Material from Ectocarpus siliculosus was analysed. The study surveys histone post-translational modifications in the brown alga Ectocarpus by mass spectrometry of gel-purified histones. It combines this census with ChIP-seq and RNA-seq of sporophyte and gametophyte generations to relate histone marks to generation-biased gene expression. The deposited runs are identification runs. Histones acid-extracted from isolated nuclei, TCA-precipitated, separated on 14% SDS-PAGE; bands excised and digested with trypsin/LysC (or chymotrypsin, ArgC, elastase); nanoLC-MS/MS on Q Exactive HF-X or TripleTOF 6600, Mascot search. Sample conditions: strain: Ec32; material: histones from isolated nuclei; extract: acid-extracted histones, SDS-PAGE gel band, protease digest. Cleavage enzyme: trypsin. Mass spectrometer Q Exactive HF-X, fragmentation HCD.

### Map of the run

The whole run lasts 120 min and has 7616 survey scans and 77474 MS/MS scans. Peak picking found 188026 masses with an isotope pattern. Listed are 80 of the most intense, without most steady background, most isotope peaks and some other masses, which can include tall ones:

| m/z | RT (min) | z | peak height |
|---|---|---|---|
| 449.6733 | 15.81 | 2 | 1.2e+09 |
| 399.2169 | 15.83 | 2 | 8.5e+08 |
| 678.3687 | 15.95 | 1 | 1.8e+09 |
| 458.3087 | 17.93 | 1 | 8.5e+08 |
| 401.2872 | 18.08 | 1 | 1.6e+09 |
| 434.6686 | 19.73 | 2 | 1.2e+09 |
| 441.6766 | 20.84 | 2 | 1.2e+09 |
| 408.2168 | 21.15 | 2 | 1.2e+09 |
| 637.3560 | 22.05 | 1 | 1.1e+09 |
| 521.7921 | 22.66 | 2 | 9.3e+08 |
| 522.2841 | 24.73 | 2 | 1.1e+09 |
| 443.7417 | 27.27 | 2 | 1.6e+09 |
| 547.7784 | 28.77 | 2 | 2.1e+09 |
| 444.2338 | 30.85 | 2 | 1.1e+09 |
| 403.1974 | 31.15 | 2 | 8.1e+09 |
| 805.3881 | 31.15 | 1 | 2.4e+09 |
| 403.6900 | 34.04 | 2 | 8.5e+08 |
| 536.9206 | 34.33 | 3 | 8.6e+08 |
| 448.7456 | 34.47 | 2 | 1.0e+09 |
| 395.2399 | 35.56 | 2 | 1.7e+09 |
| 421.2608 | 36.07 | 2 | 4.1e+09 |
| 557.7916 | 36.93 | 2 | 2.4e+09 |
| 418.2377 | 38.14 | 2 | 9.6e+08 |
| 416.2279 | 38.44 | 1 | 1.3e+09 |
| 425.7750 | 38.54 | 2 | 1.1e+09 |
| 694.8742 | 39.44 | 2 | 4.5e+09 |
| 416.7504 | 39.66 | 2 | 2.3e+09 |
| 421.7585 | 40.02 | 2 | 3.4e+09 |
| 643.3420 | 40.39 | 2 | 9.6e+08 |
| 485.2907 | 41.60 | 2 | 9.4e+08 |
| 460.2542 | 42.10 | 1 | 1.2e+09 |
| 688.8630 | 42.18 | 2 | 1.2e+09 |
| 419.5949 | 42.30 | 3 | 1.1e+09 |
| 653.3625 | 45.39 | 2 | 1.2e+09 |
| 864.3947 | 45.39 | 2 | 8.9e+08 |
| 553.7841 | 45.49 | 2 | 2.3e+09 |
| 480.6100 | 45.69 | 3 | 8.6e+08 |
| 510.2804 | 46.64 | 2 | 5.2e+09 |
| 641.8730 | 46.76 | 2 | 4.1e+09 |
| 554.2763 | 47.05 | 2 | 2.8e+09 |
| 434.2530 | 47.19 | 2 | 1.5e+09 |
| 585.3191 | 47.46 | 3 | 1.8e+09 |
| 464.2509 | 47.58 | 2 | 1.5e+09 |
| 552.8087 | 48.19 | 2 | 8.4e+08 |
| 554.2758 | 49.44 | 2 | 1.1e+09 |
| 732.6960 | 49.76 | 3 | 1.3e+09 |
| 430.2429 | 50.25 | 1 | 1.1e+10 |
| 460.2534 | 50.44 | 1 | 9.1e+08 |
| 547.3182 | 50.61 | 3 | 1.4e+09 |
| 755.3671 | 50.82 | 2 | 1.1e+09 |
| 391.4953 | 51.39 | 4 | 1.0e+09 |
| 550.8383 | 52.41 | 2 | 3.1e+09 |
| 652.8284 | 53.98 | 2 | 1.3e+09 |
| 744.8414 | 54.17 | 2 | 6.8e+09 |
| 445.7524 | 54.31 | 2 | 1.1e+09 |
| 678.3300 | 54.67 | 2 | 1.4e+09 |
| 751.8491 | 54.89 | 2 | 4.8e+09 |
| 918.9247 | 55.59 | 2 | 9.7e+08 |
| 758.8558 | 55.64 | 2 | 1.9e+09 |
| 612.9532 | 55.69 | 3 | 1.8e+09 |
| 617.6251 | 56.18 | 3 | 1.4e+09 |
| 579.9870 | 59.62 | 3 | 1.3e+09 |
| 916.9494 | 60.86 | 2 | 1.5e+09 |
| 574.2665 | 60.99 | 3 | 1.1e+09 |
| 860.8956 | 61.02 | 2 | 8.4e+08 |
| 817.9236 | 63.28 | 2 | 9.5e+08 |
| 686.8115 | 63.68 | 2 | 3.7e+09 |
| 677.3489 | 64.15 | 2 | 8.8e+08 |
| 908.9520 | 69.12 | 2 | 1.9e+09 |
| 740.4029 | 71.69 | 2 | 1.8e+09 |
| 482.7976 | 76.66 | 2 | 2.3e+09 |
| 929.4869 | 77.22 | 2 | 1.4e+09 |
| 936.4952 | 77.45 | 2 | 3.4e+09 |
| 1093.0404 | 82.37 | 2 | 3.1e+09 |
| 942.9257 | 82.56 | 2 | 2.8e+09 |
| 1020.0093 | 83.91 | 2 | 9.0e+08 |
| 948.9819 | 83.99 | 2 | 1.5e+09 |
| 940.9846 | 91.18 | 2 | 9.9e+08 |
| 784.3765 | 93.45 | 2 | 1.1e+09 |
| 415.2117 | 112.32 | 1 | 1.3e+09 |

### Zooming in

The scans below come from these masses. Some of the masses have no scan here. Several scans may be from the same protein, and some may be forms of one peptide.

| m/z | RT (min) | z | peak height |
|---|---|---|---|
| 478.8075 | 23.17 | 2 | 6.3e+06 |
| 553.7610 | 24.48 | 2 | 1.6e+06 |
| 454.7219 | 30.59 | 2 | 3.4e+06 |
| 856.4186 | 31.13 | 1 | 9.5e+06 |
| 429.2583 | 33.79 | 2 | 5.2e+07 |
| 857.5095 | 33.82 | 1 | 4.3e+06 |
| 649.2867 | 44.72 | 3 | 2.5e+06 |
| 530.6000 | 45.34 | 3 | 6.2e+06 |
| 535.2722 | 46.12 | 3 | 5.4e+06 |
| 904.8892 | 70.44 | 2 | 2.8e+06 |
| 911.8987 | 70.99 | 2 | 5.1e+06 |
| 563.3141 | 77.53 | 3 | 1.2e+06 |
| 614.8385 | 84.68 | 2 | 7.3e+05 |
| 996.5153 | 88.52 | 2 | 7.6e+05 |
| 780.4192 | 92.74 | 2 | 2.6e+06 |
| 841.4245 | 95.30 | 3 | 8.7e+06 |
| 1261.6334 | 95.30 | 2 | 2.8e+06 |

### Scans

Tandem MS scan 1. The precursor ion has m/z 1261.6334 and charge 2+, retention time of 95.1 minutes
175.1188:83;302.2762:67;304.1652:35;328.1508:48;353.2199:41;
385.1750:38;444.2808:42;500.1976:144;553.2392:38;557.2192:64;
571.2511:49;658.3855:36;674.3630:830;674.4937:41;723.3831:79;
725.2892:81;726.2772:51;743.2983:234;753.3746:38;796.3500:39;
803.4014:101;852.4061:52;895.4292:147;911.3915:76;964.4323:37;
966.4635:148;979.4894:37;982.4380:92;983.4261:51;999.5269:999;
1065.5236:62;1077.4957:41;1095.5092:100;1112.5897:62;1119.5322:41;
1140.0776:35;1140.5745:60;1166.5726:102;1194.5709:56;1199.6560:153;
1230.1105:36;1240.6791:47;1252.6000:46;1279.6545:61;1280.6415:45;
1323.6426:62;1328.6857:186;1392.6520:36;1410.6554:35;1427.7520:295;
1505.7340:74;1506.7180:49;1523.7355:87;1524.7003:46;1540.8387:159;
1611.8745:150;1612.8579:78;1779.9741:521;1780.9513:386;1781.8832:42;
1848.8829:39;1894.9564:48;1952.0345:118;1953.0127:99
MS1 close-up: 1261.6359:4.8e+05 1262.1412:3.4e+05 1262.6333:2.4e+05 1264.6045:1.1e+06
Explained peaks:
175.1188 → y1
674.3630 → y6
803.4014 → y7
999.5269 → y9
1199.6560 → y11
1328.6857 → y12
1427.7520 → y13
1540.8387 → y14
1611.8745 → y15
1779.9741 → y17
1952.0345 → y19
1140.0776 → y22^2+
571.2511 → b5
743.2983 → b7
911.3915 → b9
982.4380 → b10
1095.5092 → b11
1194.5709 → b12
1410.6554 → b14
1523.7355 → b15
1848.8829 → b18
553.2392 → b5-H2O
725.2892 → b7-H2O
1077.4957 → b11-H2O
1392.6520 → b14-H2O
1505.7340 → b15-H2O
328.1508 → internal-PTE
353.2199 → internal-PAAI
385.1750 → internal-GPTE
500.1976 → internal-PTEGD
1140.5745 → y22^2+ isotope
Ranked matches:
- WGPTEGDPAAIVESIPVEPPTGFR (very strong)
Protein: non-specific serine/threonine protein kinase (Esi_0060_0082, D8LQT3)

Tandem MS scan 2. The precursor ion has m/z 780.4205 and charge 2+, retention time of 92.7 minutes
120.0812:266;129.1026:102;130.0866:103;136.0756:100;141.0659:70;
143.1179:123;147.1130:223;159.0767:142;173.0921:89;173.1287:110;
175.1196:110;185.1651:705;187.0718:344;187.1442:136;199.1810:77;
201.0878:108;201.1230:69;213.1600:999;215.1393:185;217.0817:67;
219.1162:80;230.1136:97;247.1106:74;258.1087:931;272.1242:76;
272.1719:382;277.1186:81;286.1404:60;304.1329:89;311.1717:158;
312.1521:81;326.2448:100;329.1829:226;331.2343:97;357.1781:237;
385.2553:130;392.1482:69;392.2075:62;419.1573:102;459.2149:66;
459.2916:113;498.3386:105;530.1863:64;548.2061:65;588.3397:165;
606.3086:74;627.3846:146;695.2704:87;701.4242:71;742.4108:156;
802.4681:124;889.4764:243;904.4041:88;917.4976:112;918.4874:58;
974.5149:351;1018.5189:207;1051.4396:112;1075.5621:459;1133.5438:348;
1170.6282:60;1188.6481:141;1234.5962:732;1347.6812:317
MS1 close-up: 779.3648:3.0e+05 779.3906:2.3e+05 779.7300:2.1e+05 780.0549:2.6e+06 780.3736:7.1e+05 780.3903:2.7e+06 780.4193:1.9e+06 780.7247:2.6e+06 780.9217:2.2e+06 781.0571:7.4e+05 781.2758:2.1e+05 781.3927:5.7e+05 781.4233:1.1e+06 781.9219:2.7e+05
Explained peaks:
175.1196 → y1
272.1719 → y2
385.2553 → y3
498.3386 → y4
627.3846 → y5
742.4108 → y6
889.4764 → y7
1018.5189 → y8
1133.5438 → y9
1234.5962 → y10
1347.6812 → y11
213.1600 → b2
326.2448 → b3
185.1651 → a2
187.1442 → internal-IT-CO
215.1393 → internal-IT
217.0817 → internal-TD
277.1186 → internal-EF
392.1482 → internal-DEF
120.0812 → Imm-F
Ranked matches:
- VLITDEFDELLPR (very strong)
Protein: Heat shock protein 90 (Hsp, D8LHY7)

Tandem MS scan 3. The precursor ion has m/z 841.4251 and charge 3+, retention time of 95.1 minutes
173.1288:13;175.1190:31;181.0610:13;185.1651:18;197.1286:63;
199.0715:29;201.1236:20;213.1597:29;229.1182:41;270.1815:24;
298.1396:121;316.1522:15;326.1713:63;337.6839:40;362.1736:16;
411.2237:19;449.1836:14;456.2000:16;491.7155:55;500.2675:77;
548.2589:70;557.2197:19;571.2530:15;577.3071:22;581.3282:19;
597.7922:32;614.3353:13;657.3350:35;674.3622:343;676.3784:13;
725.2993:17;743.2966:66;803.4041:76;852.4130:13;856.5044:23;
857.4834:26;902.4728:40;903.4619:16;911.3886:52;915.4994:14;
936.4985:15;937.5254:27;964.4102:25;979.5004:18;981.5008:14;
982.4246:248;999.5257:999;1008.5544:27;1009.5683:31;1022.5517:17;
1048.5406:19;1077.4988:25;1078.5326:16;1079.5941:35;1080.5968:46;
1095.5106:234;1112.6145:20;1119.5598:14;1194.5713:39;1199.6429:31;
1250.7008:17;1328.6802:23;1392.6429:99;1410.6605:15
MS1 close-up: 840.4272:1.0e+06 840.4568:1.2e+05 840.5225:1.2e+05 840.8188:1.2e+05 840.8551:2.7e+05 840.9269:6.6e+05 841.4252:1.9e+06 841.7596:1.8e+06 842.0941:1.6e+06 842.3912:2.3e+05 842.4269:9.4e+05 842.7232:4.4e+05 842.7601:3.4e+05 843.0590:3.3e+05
The same neutral mass as scan 1, in a different charge state and at about the same time. The peaks in common include that scan's b12, b14, y1, y6, y7, y9, y11 and y12.
Explained peaks:
175.1190 → y1
577.3071 → y5
674.3622 → y6
337.6839 → y6^2+
803.4041 → y7
902.4728 → y8
999.5257 → y9
500.2675 → y9^2+
1112.6145 → y10
1199.6429 → y11
1328.6802 → y12
571.2530 → b5
743.2966 → b7
911.3886 → b9
982.4246 → b10
1095.5106 → b11
1194.5713 → b12
1410.6605 → b14
657.3350 → y6-NH3
964.4102 → b10-H2O
1077.4988 → b11-H2O
1392.6429 → b14-H2O
173.1288 → internal-SI-CO
185.1651 → internal-IV-CO
197.1286 → internal-PV
201.1236 → internal-SI
213.1597 → internal-IV
229.1182 → internal-VE
298.1396 → internal-VES-H2O
316.1522 → internal-VES
326.1713 → internal-PVE
581.3282 → internal-PAAIVE
Ranked matches:
- WGPTEGDPAAIVESIPVEPPTGFR (very strong)
Protein: non-specific serine/threonine protein kinase (Esi_0060_0082, D8LQT3)

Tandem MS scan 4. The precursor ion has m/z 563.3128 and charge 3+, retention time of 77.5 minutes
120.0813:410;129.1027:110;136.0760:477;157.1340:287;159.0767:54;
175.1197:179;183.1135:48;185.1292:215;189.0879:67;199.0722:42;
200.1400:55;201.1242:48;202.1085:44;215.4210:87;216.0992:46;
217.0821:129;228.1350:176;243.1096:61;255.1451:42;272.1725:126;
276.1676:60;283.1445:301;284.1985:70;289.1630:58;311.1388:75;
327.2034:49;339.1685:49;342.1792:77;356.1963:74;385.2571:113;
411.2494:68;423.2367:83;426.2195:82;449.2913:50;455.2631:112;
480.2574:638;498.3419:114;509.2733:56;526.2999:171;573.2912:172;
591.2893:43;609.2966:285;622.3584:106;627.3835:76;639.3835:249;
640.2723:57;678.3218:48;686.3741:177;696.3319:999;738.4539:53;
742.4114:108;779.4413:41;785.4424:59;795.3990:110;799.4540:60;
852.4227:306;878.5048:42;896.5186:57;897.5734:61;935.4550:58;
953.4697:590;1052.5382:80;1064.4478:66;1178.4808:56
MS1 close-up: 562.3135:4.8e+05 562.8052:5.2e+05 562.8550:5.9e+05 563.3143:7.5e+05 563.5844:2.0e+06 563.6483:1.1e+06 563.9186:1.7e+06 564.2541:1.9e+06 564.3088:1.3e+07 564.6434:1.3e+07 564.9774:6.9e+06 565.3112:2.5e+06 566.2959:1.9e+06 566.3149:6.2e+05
Relative to scan 2, the neutral mass is about 128.09 Da heavier. Shared peaks include that scan's y1, y2, y3, y4, y5 and y6.
Explained peaks:
175.1197 → y1
272.1725 → y2
385.2571 → y3
498.3419 → y4
627.3835 → y5
742.4114 → y6
799.4540 → b7
255.1451 → y2-NH3
120.0813 → Imm-F
Ranked matches:
- KVLITDEFDELLPR (very strong)
Protein: Heat shock protein 90 (Hsp, D8LHY7)

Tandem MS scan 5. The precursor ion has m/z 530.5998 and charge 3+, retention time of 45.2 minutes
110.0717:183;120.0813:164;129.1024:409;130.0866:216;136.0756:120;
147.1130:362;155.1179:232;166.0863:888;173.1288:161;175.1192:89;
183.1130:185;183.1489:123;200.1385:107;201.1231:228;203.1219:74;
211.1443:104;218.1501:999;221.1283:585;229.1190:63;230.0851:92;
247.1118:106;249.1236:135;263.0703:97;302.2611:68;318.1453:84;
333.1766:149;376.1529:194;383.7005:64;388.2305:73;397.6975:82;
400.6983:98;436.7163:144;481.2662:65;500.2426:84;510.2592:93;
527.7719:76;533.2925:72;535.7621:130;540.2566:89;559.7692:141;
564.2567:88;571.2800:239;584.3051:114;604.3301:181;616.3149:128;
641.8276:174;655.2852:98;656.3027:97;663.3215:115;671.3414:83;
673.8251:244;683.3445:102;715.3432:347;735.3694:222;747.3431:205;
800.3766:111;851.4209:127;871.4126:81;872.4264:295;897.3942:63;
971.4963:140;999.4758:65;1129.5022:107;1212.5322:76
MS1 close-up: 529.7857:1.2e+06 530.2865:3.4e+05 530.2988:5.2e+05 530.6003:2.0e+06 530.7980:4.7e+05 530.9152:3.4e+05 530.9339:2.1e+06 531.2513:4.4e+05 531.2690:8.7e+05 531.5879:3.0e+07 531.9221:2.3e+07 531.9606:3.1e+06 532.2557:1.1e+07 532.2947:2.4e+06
Explained peaks:
175.1192 → y1
564.2567 → y5
663.3215 → y6
800.3766 → y7
400.6983 → y7^2+
871.4126 → y8
999.4758 → y10
500.2426 → y10^2+
535.7621 → y11^2+
571.2800 → y12^2+
671.3414 → y14^2+
249.1236 → b2
318.1453 → b3-H2O
221.1283 → a2
110.0717 → Imm-H
120.0813 → Imm-F
Ranked matches:
- TFSIAAGAAHVC(+57.02)ATGR (very strong)
Protein: non-specific serine/threonine protein kinase (Esi_0060_0082, D8LQT3)
Likely interfering peptide: VM(+15.99)DLM(+15.99)VHMATVDAK/3 at m/z 531.59, with y1 147.1130, y2 218.1501, b2 247.1118, y3 333.1766, y5 533.2925, y6 604.3301, y7 735.3694, y8 872.4264, y9 971.4963

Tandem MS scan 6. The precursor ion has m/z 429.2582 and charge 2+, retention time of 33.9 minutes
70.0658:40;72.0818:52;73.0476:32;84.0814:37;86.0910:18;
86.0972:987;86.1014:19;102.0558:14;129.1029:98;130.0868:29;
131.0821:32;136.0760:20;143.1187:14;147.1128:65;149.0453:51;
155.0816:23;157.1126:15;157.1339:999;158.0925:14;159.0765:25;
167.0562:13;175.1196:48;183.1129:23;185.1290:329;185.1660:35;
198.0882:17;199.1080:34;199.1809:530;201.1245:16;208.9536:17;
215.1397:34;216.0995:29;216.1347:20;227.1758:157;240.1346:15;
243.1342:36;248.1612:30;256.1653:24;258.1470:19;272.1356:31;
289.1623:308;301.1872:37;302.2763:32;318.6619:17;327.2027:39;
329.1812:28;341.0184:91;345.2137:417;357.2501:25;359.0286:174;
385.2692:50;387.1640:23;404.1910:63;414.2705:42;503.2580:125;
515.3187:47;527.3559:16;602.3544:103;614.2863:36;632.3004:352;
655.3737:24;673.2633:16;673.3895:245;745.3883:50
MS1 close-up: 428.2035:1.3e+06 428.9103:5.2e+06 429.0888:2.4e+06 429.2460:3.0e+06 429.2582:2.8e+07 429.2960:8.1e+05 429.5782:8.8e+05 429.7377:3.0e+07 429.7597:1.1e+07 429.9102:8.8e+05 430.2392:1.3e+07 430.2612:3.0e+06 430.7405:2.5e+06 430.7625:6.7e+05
Explained peaks:
147.1128 → y1
248.1612 → y2
345.2137 → y3
515.3187 → y5
602.3544 → y6
673.3895 → y7
185.1290 → b2
256.1653 → b3
129.1029 → y1-H2O
130.0868 → y1-NH3
327.2027 → y3-H2O
655.3737 → y7-H2O
157.1339 → a2
131.0821 → internal-AS-CO
159.0765 → internal-AS
198.0882 → internal-ASG-H2O
199.1080 → internal-PT
216.0995 → internal-ASG
240.1346 → internal-SGL-H2O
258.1470 → internal-SGL
329.1812 → internal-IASG
70.0658 → Imm-P
84.0814 → Imm-K-NH3
86.0972 → Imm-L/I
Ranked matches:
- AIASGLPTK (very strong)
Protein: non-specific serine/threonine protein kinase (Esi_0060_0082, D8LQT3)

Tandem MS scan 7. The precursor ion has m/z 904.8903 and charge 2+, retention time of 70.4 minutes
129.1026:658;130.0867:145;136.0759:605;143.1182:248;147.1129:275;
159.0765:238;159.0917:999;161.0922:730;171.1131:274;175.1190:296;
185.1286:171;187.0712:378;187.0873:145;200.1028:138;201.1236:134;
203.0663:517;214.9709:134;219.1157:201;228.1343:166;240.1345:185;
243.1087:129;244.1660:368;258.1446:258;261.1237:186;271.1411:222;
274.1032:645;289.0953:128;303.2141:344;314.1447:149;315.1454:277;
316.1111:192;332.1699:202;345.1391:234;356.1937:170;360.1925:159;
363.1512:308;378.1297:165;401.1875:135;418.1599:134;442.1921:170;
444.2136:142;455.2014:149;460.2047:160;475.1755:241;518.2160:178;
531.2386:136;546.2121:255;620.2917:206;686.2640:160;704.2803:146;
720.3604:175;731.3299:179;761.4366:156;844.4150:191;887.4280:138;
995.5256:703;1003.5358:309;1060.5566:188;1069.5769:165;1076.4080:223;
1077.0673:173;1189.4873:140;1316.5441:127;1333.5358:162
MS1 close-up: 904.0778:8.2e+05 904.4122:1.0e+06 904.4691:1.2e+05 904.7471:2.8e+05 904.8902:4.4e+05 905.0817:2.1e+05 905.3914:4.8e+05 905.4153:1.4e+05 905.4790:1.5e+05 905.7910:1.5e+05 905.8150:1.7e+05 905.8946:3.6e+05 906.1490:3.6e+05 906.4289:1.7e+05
Explained peaks:
161.0922 → y2
363.1512 → y4
620.2917 → y7
315.1454 → b3
475.1755 → b4
546.2121 → b5
704.2803 → b7
1076.4080 → b11
1189.4873 → b12
1333.5358 → b14
345.1391 → y4-H2O
686.2640 → b7-H2O
518.2160 → a5
240.1345 → internal-ISG-H2O
258.1446 → internal-ISG
274.1032 → internal-SDA
289.0953 → internal-C(+57.02)AG
316.1111 → internal-GEE
159.0917 → Imm-W
Ranked matches:
- GAWC(+57.02)AGTGGEEISGISDAA (very strong)
Protein: non-specific serine/threonine protein kinase (Esi_0060_0082, D8LQT3)

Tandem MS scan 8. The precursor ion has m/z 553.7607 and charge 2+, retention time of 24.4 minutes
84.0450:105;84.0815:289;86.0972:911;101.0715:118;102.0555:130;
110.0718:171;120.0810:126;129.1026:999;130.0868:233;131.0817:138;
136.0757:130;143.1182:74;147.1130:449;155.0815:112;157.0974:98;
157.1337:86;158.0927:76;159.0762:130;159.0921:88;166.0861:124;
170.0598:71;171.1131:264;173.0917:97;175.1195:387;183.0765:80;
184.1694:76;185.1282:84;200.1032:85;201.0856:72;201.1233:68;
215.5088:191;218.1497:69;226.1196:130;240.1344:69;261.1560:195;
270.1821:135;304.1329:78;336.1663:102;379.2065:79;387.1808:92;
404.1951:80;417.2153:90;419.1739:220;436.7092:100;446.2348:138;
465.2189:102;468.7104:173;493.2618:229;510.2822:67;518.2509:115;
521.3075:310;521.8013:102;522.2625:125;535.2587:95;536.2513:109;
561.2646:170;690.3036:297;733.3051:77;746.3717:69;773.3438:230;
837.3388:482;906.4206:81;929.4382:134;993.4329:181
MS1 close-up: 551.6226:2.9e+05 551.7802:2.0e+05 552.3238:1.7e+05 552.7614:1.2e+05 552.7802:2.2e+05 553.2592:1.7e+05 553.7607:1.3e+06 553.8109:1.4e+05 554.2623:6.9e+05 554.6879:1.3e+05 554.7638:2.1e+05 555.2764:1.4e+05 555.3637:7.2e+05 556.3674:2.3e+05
Explained peaks:
147.1130 → y1
261.1560 → y2
446.2348 → y4
561.2646 → y5
690.3036 → y6
837.3388 → y7
419.1739 → y7^2+
468.7104 → y8^2+
993.4329 → y9
171.1131 → b2
270.1821 → b3
417.2153 → b4
129.1026 → y1-H2O
130.0868 → y1-NH3
773.3438 → y7-CH4SO
436.7092 → y8-CH4SO^2+
929.4382 → y9-CH4SO
143.1182 → a2
304.1329 → internal-GVM(+15.99)
84.0450 → Imm-E-H2O
84.0815 → Imm-K-NH3
86.0972 → Imm-L/I
102.0555 → Imm-E
Ranked matches:
- LGVM(+15.99)EDNANK (very strong)
Protein: Heat shock protein 90 (Hsp, D8LHY7)

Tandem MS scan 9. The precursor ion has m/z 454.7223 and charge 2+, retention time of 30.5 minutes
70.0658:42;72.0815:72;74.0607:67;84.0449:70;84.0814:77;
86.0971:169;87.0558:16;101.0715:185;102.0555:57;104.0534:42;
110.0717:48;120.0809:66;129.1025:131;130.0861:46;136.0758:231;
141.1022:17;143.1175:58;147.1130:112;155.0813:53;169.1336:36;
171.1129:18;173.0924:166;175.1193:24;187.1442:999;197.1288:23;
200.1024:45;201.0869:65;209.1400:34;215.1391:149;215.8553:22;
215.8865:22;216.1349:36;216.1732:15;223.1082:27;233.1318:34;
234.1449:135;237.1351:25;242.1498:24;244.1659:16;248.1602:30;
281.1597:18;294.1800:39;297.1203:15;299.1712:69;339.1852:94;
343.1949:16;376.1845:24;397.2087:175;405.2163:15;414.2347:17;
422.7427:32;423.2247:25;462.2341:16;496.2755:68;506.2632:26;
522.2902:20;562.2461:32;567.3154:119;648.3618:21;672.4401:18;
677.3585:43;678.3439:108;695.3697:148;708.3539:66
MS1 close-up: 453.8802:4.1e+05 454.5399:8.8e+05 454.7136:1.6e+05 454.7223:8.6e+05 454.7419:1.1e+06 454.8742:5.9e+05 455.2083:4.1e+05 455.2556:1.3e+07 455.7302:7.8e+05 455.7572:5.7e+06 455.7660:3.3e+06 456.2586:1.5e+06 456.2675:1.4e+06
Explained peaks:
147.1130 → y1
294.1800 → y2
423.2247 → y3
522.2902 → y4
708.3539 → y6
201.0869 → b2
129.1025 → y1-H2O
130.0861 → y1-NH3
405.2163 → y3-H2O
173.0924 → a2
72.0815 → Imm-V
84.0449 → Imm-E-H2O
84.0814 → Imm-K-NH3
102.0555 → Imm-E
120.0809 → Imm-F
Ranked matches:
- AEGEVEFK (strong)
Protein: Heat shock protein 90 (Hsp, D8LHY7)
Likely interfering peptide: TLQAVYSK/2 at m/z 455.26, with b2 215.1391, y2 234.1449, b3 343.1949, y3 397.2087, b4 414.2347, y4 496.2755, y5 567.3154, y6 695.3697

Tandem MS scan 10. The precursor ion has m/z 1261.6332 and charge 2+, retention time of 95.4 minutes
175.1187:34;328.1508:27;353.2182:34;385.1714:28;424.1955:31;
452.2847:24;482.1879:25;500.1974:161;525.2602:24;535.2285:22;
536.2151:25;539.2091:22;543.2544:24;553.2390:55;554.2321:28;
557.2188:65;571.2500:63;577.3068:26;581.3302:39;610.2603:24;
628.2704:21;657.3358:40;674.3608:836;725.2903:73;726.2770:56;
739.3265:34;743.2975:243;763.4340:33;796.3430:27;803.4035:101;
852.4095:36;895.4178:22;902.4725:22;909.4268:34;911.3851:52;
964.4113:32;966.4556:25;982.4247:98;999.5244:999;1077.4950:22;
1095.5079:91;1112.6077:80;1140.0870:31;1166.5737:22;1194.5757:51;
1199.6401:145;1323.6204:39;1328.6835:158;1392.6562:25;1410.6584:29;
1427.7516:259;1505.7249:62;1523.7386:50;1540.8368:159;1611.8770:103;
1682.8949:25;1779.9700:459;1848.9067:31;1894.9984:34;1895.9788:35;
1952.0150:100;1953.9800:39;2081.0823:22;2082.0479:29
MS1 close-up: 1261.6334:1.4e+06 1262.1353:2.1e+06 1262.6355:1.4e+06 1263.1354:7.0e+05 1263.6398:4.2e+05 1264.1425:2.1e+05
The same precursor as scan 1 and at about the same time. Shared peaks include scan 1's y11, y12, y13, y14, y15, y17, y19 and y22^2+.
Explained peaks:
175.1187 → y1
577.3068 → y5
674.3608 → y6
803.4035 → y7
902.4725 → y8
999.5244 → y9
1112.6077 → y10
1199.6401 → y11
1328.6835 → y12
1427.7516 → y13
1540.8368 → y14
1611.8770 → y15
1682.8949 → y16
1779.9700 → y17
1894.9984 → y18
1952.0150 → y19
1140.0870 → y22^2+
571.2500 → b5
628.2704 → b6
743.2975 → b7
911.3851 → b9
982.4247 → b10
1095.5079 → b11
1194.5757 → b12
1323.6204 → b13
1410.6584 → b14
1523.7386 → b15
1848.9067 → b18
657.3358 → y6-NH3
424.1955 → b4-H2O
553.2390 → b5-H2O
610.2603 → b6-H2O
725.2903 → b7-H2O
964.4113 → b10-H2O
1077.4950 → b11-H2O
1505.7249 → b15-H2O
543.2544 → a5
328.1508 → internal-PTE
353.2182 → internal-PAAI
385.1714 → internal-GPTE
452.2847 → internal-PAAIV
500.1974 → internal-PTEGD
581.3302 → internal-PAAIVE
Ranked matches:
- WGPTEGDPAAIVESIPVEPPTGFR (very strong)
Protein: non-specific serine/threonine protein kinase (Esi_0060_0082, D8LQT3)

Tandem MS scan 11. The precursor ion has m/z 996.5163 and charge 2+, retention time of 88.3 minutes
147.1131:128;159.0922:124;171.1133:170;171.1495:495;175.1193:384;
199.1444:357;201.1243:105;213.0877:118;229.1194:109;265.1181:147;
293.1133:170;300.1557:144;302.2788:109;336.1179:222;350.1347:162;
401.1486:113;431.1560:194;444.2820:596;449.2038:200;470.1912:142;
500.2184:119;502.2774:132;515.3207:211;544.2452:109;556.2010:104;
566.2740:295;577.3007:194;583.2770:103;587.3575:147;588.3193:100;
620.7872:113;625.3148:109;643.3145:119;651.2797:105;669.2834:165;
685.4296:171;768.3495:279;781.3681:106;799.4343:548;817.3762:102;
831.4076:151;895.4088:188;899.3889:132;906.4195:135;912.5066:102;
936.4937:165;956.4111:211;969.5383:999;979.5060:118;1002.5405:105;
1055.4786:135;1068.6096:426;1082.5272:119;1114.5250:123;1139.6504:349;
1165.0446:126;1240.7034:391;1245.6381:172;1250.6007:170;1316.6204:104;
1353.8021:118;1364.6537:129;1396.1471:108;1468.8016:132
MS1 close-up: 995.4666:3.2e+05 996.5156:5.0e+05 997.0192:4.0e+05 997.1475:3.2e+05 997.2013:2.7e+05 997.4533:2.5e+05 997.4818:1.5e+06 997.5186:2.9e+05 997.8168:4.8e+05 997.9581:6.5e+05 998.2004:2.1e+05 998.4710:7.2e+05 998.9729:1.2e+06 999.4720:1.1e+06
Explained peaks:
175.1193 → y1
587.3575 → y5
799.4343 → y7
912.5066 → y8
969.5383 → y9
1068.6096 → y10
1139.6504 → y11
1240.7034 → y12
1468.8016 → y14
906.4195 → b9-H2O
Ranked matches:
- TSSTFDLTAVGLPDAELVR (very strong)
Protein: Ribulose-1,5 bisphosphate carboxylase/oxygenase large subunit N-methyltransferase, chloropl (Esi_0038_0042, D8LLW9)

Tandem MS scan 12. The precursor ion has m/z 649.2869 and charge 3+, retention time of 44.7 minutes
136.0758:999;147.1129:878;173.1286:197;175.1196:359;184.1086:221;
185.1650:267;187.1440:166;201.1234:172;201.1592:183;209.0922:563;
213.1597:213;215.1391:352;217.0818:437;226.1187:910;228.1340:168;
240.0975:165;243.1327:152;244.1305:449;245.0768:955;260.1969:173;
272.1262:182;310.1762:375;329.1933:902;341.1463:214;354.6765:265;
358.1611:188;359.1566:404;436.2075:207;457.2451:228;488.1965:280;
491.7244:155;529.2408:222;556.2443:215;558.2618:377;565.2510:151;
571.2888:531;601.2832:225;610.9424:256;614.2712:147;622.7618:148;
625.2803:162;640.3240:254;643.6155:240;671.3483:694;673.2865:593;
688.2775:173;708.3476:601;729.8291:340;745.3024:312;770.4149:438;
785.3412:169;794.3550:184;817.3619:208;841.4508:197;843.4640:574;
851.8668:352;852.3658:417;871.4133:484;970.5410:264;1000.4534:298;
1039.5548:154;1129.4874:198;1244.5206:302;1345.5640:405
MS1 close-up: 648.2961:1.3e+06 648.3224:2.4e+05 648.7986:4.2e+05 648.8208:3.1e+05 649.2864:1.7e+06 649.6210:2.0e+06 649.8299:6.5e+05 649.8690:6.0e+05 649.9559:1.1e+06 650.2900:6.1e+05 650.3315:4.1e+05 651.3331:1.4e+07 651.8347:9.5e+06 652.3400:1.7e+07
Explained peaks:
147.1129 → y1
310.1762 → y2
457.2451 → y3
571.2888 → y4
708.3476 → y5
354.6765 → y5^2+
871.4133 → y6
436.2075 → y6^2+
1000.4534 → y7
1129.4874 → y8
565.2510 → y8^2+
1244.5206 → y9
622.7618 → y9^2+
1345.5640 → y10
673.2865 → y10^2+
729.8291 → y11^2+
794.3550 → y12^2+
851.8668 → y13^2+
610.9424 → y14^3+
244.1305 → b2
359.1566 → b3
488.1965 → b4
601.2832 → b5
817.3619 → b7
688.2775 → b11^2+
745.3024 → b12^2+
491.7244 → y7-H2O^2+
556.2443 → y8-H2O^2+
785.3412 → y12-H2O^2+
226.1187 → b2-H2O
341.1463 → b3-H2O
643.6155 → precursor-NH3^3+
187.1440 → internal-IT-CO
215.1391 → internal-IT
217.0818 → internal-TD
243.1327 → internal-EI
245.0768 → internal-DE
358.1611 → internal-DEI
136.0758 → Imm-Y
852.3658 → y13^2+ isotope
Ranked matches:
- DKDEITDEEYHNFYK (very strong)
Protein: Heat shock protein 90 (Hsp, D8LHY7)

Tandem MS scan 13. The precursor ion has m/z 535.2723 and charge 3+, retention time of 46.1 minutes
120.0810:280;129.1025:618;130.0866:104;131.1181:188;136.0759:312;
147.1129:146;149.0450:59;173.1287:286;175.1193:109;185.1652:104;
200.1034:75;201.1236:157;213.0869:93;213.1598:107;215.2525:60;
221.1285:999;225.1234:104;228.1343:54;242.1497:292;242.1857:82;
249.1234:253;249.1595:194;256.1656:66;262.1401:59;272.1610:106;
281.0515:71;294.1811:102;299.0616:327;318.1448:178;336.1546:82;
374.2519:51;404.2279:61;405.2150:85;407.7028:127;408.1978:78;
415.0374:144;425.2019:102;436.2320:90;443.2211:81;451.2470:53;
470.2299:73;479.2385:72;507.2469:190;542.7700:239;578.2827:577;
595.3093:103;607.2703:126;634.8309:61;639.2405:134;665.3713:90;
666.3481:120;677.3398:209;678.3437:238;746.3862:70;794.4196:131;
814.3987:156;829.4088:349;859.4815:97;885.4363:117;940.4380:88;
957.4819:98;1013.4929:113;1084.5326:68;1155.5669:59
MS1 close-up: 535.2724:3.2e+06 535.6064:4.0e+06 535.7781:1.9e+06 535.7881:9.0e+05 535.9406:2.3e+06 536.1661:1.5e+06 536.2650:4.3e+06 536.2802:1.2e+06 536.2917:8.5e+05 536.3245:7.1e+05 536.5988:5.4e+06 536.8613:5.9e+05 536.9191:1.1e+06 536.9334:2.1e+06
Relative to scan 5, the neutral mass is about 14.02 Da heavier. The peaks in common include that scan's b2 and y1. Moved by the same mass, divided by the ion's charge: scan 5's y6 to 677.3398, y7 to 814.3987, y7^2+ to 407.7028, y8 to 885.4363, y10 to 1013.4929.
Explained peaks:
175.1193 → y1
404.2279 → y4
677.3398 → y6
814.3987 → y7
407.7028 → y7^2+
885.4363 → y8
443.2211 → y8^2+
1013.4929 → y10
507.2469 → y10^2+
1084.5326 → y11
542.7700 → y11^2+
1155.5669 → y12
634.8309 → y13^2+
678.3437 → y14^2+
249.1234 → b2
336.1546 → b3
470.2299 → y9-NH3^2+
318.1448 → b3-H2O
221.1285 → a2
173.1287 → internal-SI-CO
200.1034 → internal-AAG
201.1236 → internal-SI
256.1656 → internal-IAA
272.1610 → internal-SIA
120.0810 → Imm-F
Ranked matches:
- TFSIAAGAAHVC(+71.04)ATGR (moderate)
Protein: non-specific serine/threonine protein kinase (Esi_0060_0082, D8LQT3), if the peptide is right

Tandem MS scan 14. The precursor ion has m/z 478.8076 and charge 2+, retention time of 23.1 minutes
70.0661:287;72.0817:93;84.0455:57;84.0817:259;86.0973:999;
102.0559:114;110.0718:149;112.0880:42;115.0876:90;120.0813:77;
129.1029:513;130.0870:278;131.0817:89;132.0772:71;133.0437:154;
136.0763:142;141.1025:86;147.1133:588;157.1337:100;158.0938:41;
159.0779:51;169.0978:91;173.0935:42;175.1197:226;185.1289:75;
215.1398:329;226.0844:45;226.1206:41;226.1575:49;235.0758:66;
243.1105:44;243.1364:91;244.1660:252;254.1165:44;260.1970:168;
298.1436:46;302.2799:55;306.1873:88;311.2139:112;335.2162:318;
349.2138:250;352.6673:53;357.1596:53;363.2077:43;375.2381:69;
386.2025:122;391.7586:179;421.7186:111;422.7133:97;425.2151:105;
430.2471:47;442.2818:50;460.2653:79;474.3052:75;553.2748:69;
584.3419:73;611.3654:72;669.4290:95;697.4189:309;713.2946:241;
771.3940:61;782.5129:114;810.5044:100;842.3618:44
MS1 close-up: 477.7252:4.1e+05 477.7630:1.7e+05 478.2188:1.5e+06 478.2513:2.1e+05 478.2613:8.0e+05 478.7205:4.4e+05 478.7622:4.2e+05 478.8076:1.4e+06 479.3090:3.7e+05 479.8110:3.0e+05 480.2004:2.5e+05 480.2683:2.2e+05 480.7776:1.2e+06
Explained peaks:
147.1133 → y1
260.1970 → y2
697.4189 → b6
349.2138 → b6^2+
810.5044 → b7
129.1029 → y1-H2O
130.0870 → y1-NH3
669.4290 → a6
782.5129 → a7
70.0661 → Imm-P
84.0817 → Imm-K-NH3
86.0973 → Imm-L/I
112.0880 → Imm-R-NH3
Ranked matches:
- RKPMALIK (strong)
Protein: Ribosomal protein S15 (Esi_0033_0018, D7FXQ7)
Likely interfering peptide: IAC(+57.02)HVTVR/2 at m/z 478.26, with y1 175.1197, b2 185.1289, y3 375.2381, y4 474.3052, y5 611.3654, y6 771.3940

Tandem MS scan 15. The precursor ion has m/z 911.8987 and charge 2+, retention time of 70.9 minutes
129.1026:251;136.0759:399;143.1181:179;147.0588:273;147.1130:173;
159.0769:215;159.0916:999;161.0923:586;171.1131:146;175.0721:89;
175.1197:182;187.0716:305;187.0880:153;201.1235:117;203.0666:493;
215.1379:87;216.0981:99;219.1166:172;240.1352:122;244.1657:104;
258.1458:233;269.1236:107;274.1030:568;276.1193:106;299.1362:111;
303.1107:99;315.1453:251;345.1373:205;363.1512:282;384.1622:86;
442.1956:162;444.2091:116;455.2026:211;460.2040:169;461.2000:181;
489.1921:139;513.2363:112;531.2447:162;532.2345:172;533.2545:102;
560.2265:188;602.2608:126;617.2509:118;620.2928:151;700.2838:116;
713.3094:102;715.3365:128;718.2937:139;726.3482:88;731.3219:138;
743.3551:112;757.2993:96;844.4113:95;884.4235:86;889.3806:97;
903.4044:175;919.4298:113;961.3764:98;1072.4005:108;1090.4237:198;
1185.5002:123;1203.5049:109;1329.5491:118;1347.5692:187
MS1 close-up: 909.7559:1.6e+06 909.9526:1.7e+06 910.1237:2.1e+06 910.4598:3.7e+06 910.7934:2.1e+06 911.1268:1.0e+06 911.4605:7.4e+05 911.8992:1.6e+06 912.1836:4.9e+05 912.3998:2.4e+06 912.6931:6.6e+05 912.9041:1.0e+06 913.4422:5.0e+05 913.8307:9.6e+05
Relative to scan 7, the neutral mass is about 14.02 Da heavier. Shared peaks include that scan's b3, y2, y4 and y7. Moved by the same mass: scan 7's b4 to 489.1921, b5 to 560.2265, b7 to 718.2937, b11 to 1090.4237, b12 to 1203.5049.
Explained peaks:
161.0923 → y2
276.1193 → y3
363.1512 → y4
533.2545 → y6
620.2928 → y7
315.1453 → b3
489.1921 → b4
560.2265 → b5
617.2509 → b6
718.2937 → b7
961.3764 → b10
1090.4237 → b11
1203.5049 → b12
1347.5692 → b14
345.1373 → y4-H2O
844.4113 → y9-H2O
700.2838 → b7-H2O
757.2993 → b8-H2O
1072.4005 → b11-H2O
1185.5002 → b12-H2O
1329.5491 → b14-H2O
461.2000 → a4
532.2345 → a5
216.0981 → internal-GTG
240.1352 → internal-ISG-H2O
258.1458 → internal-ISG
274.1030 → internal-SDA
303.1107 → internal-C(+71.04)AG
159.0916 → Imm-W
Ranked matches:
- GAWC(+71.04)AGTGGEEISGISDAA (strong)
Protein: non-specific serine/threonine protein kinase (Esi_0060_0082, D8LQT3)

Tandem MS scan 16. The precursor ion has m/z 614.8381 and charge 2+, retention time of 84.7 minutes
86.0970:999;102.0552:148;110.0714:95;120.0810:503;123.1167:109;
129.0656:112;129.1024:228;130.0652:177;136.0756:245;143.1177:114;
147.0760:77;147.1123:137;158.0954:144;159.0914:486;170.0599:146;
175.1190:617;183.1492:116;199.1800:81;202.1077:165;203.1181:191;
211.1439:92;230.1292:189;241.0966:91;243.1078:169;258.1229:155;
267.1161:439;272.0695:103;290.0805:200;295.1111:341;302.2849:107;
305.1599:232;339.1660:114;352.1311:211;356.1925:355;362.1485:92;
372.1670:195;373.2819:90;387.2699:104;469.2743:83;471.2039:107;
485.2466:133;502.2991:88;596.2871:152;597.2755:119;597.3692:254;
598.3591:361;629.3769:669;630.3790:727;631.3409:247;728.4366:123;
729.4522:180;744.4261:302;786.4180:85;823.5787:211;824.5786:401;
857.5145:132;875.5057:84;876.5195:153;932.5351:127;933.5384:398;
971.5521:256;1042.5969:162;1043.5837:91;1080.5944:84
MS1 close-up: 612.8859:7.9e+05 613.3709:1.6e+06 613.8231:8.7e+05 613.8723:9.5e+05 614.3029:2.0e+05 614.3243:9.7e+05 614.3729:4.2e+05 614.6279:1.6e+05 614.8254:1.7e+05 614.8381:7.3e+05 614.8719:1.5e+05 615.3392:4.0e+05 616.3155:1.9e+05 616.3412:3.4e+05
Explained peaks:
175.1190 → y1
387.2699 → y3
502.2991 → y4
631.3409 → y5
744.4261 → y6
857.5145 → y7
971.5521 → y8
1042.5969 → y9
258.1229 → b2
372.1670 → b3
485.2466 → b4
230.1292 → a2
86.0970 → Imm-L/I
102.0552 → Imm-E
159.0914 → Imm-W
Ranked matches:
- WANLIEDLVR (very strong)
Protein: Importin N-terminal domain-containing protein (Esi_0141_0047, D8LF61)

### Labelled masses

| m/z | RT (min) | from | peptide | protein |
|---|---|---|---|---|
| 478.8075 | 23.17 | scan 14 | RKPMALIK | Ribosomal protein S15 (D7FXQ7) |
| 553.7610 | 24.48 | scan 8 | LGVM(+15.99)EDNANK | Hsp |
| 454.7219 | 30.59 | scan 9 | AEGEVEFK | Hsp |
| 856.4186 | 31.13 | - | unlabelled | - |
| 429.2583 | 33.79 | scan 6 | AIASGLPTK | non-specific serine/threonine protein kinase (D8LQT3) |
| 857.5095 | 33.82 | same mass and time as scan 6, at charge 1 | AIASGLPTK | non-specific serine/threonine protein kinase (D8LQT3) |
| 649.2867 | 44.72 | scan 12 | DKDEITDEEYHNFYK | Hsp |
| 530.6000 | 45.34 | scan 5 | TFSIAAGAAHVC(+57.02)ATGR | non-specific serine/threonine protein kinase (D8LQT3) |
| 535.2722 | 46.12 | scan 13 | TFSIAAGAAHVC(+71.04)ATGR (uncertain) | non-specific serine/threonine protein kinase (D8LQT3), if the peptide is right |
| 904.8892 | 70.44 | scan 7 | GAWC(+57.02)AGTGGEEISGISDAA | non-specific serine/threonine protein kinase (D8LQT3) |
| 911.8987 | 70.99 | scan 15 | GAWC(+71.04)AGTGGEEISGISDAA | non-specific serine/threonine protein kinase (D8LQT3) |
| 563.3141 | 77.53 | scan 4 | KVLITDEFDELLPR | Hsp |
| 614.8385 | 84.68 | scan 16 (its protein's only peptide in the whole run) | WANLIEDLVR | Importin N-terminal domain-containing protein (D8LF61) (rests on one peptide) |
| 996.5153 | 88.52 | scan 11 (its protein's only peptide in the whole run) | TSSTFDLTAVGLPDAELVR | Ribulose-1,5 bisphosphate carboxylase/oxygenase large subunit N-methyltransferase, chloropl (D8LLW9) (rests on one peptide) |
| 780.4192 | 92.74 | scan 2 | VLITDEFDELLPR | Hsp |
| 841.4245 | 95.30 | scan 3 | WGPTEGDPAAIVESIPVEPPTGFR | non-specific serine/threonine protein kinase (D8LQT3) |
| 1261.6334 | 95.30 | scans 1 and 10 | WGPTEGDPAAIVESIPVEPPTGFR | non-specific serine/threonine protein kinase (D8LQT3) |

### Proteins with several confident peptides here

- Scans 1, 3, 5, 6, 7, 10 and 15: 4 peptides of non-specific serine/threonine protein kinase (Esi_0060_0082, D8LQT3). These scans cover residues 247-270, 274-289 and 294-321 of its 321 residues. Scan 13 may belong here too.
- Scans 2, 4, 8, 9 and 12: 5 peptides of Heat shock protein 90 (Hsp, D8LHY7). These scans cover residues 324-338, 355-362, 393-406 and 482-491 of its 767 residues.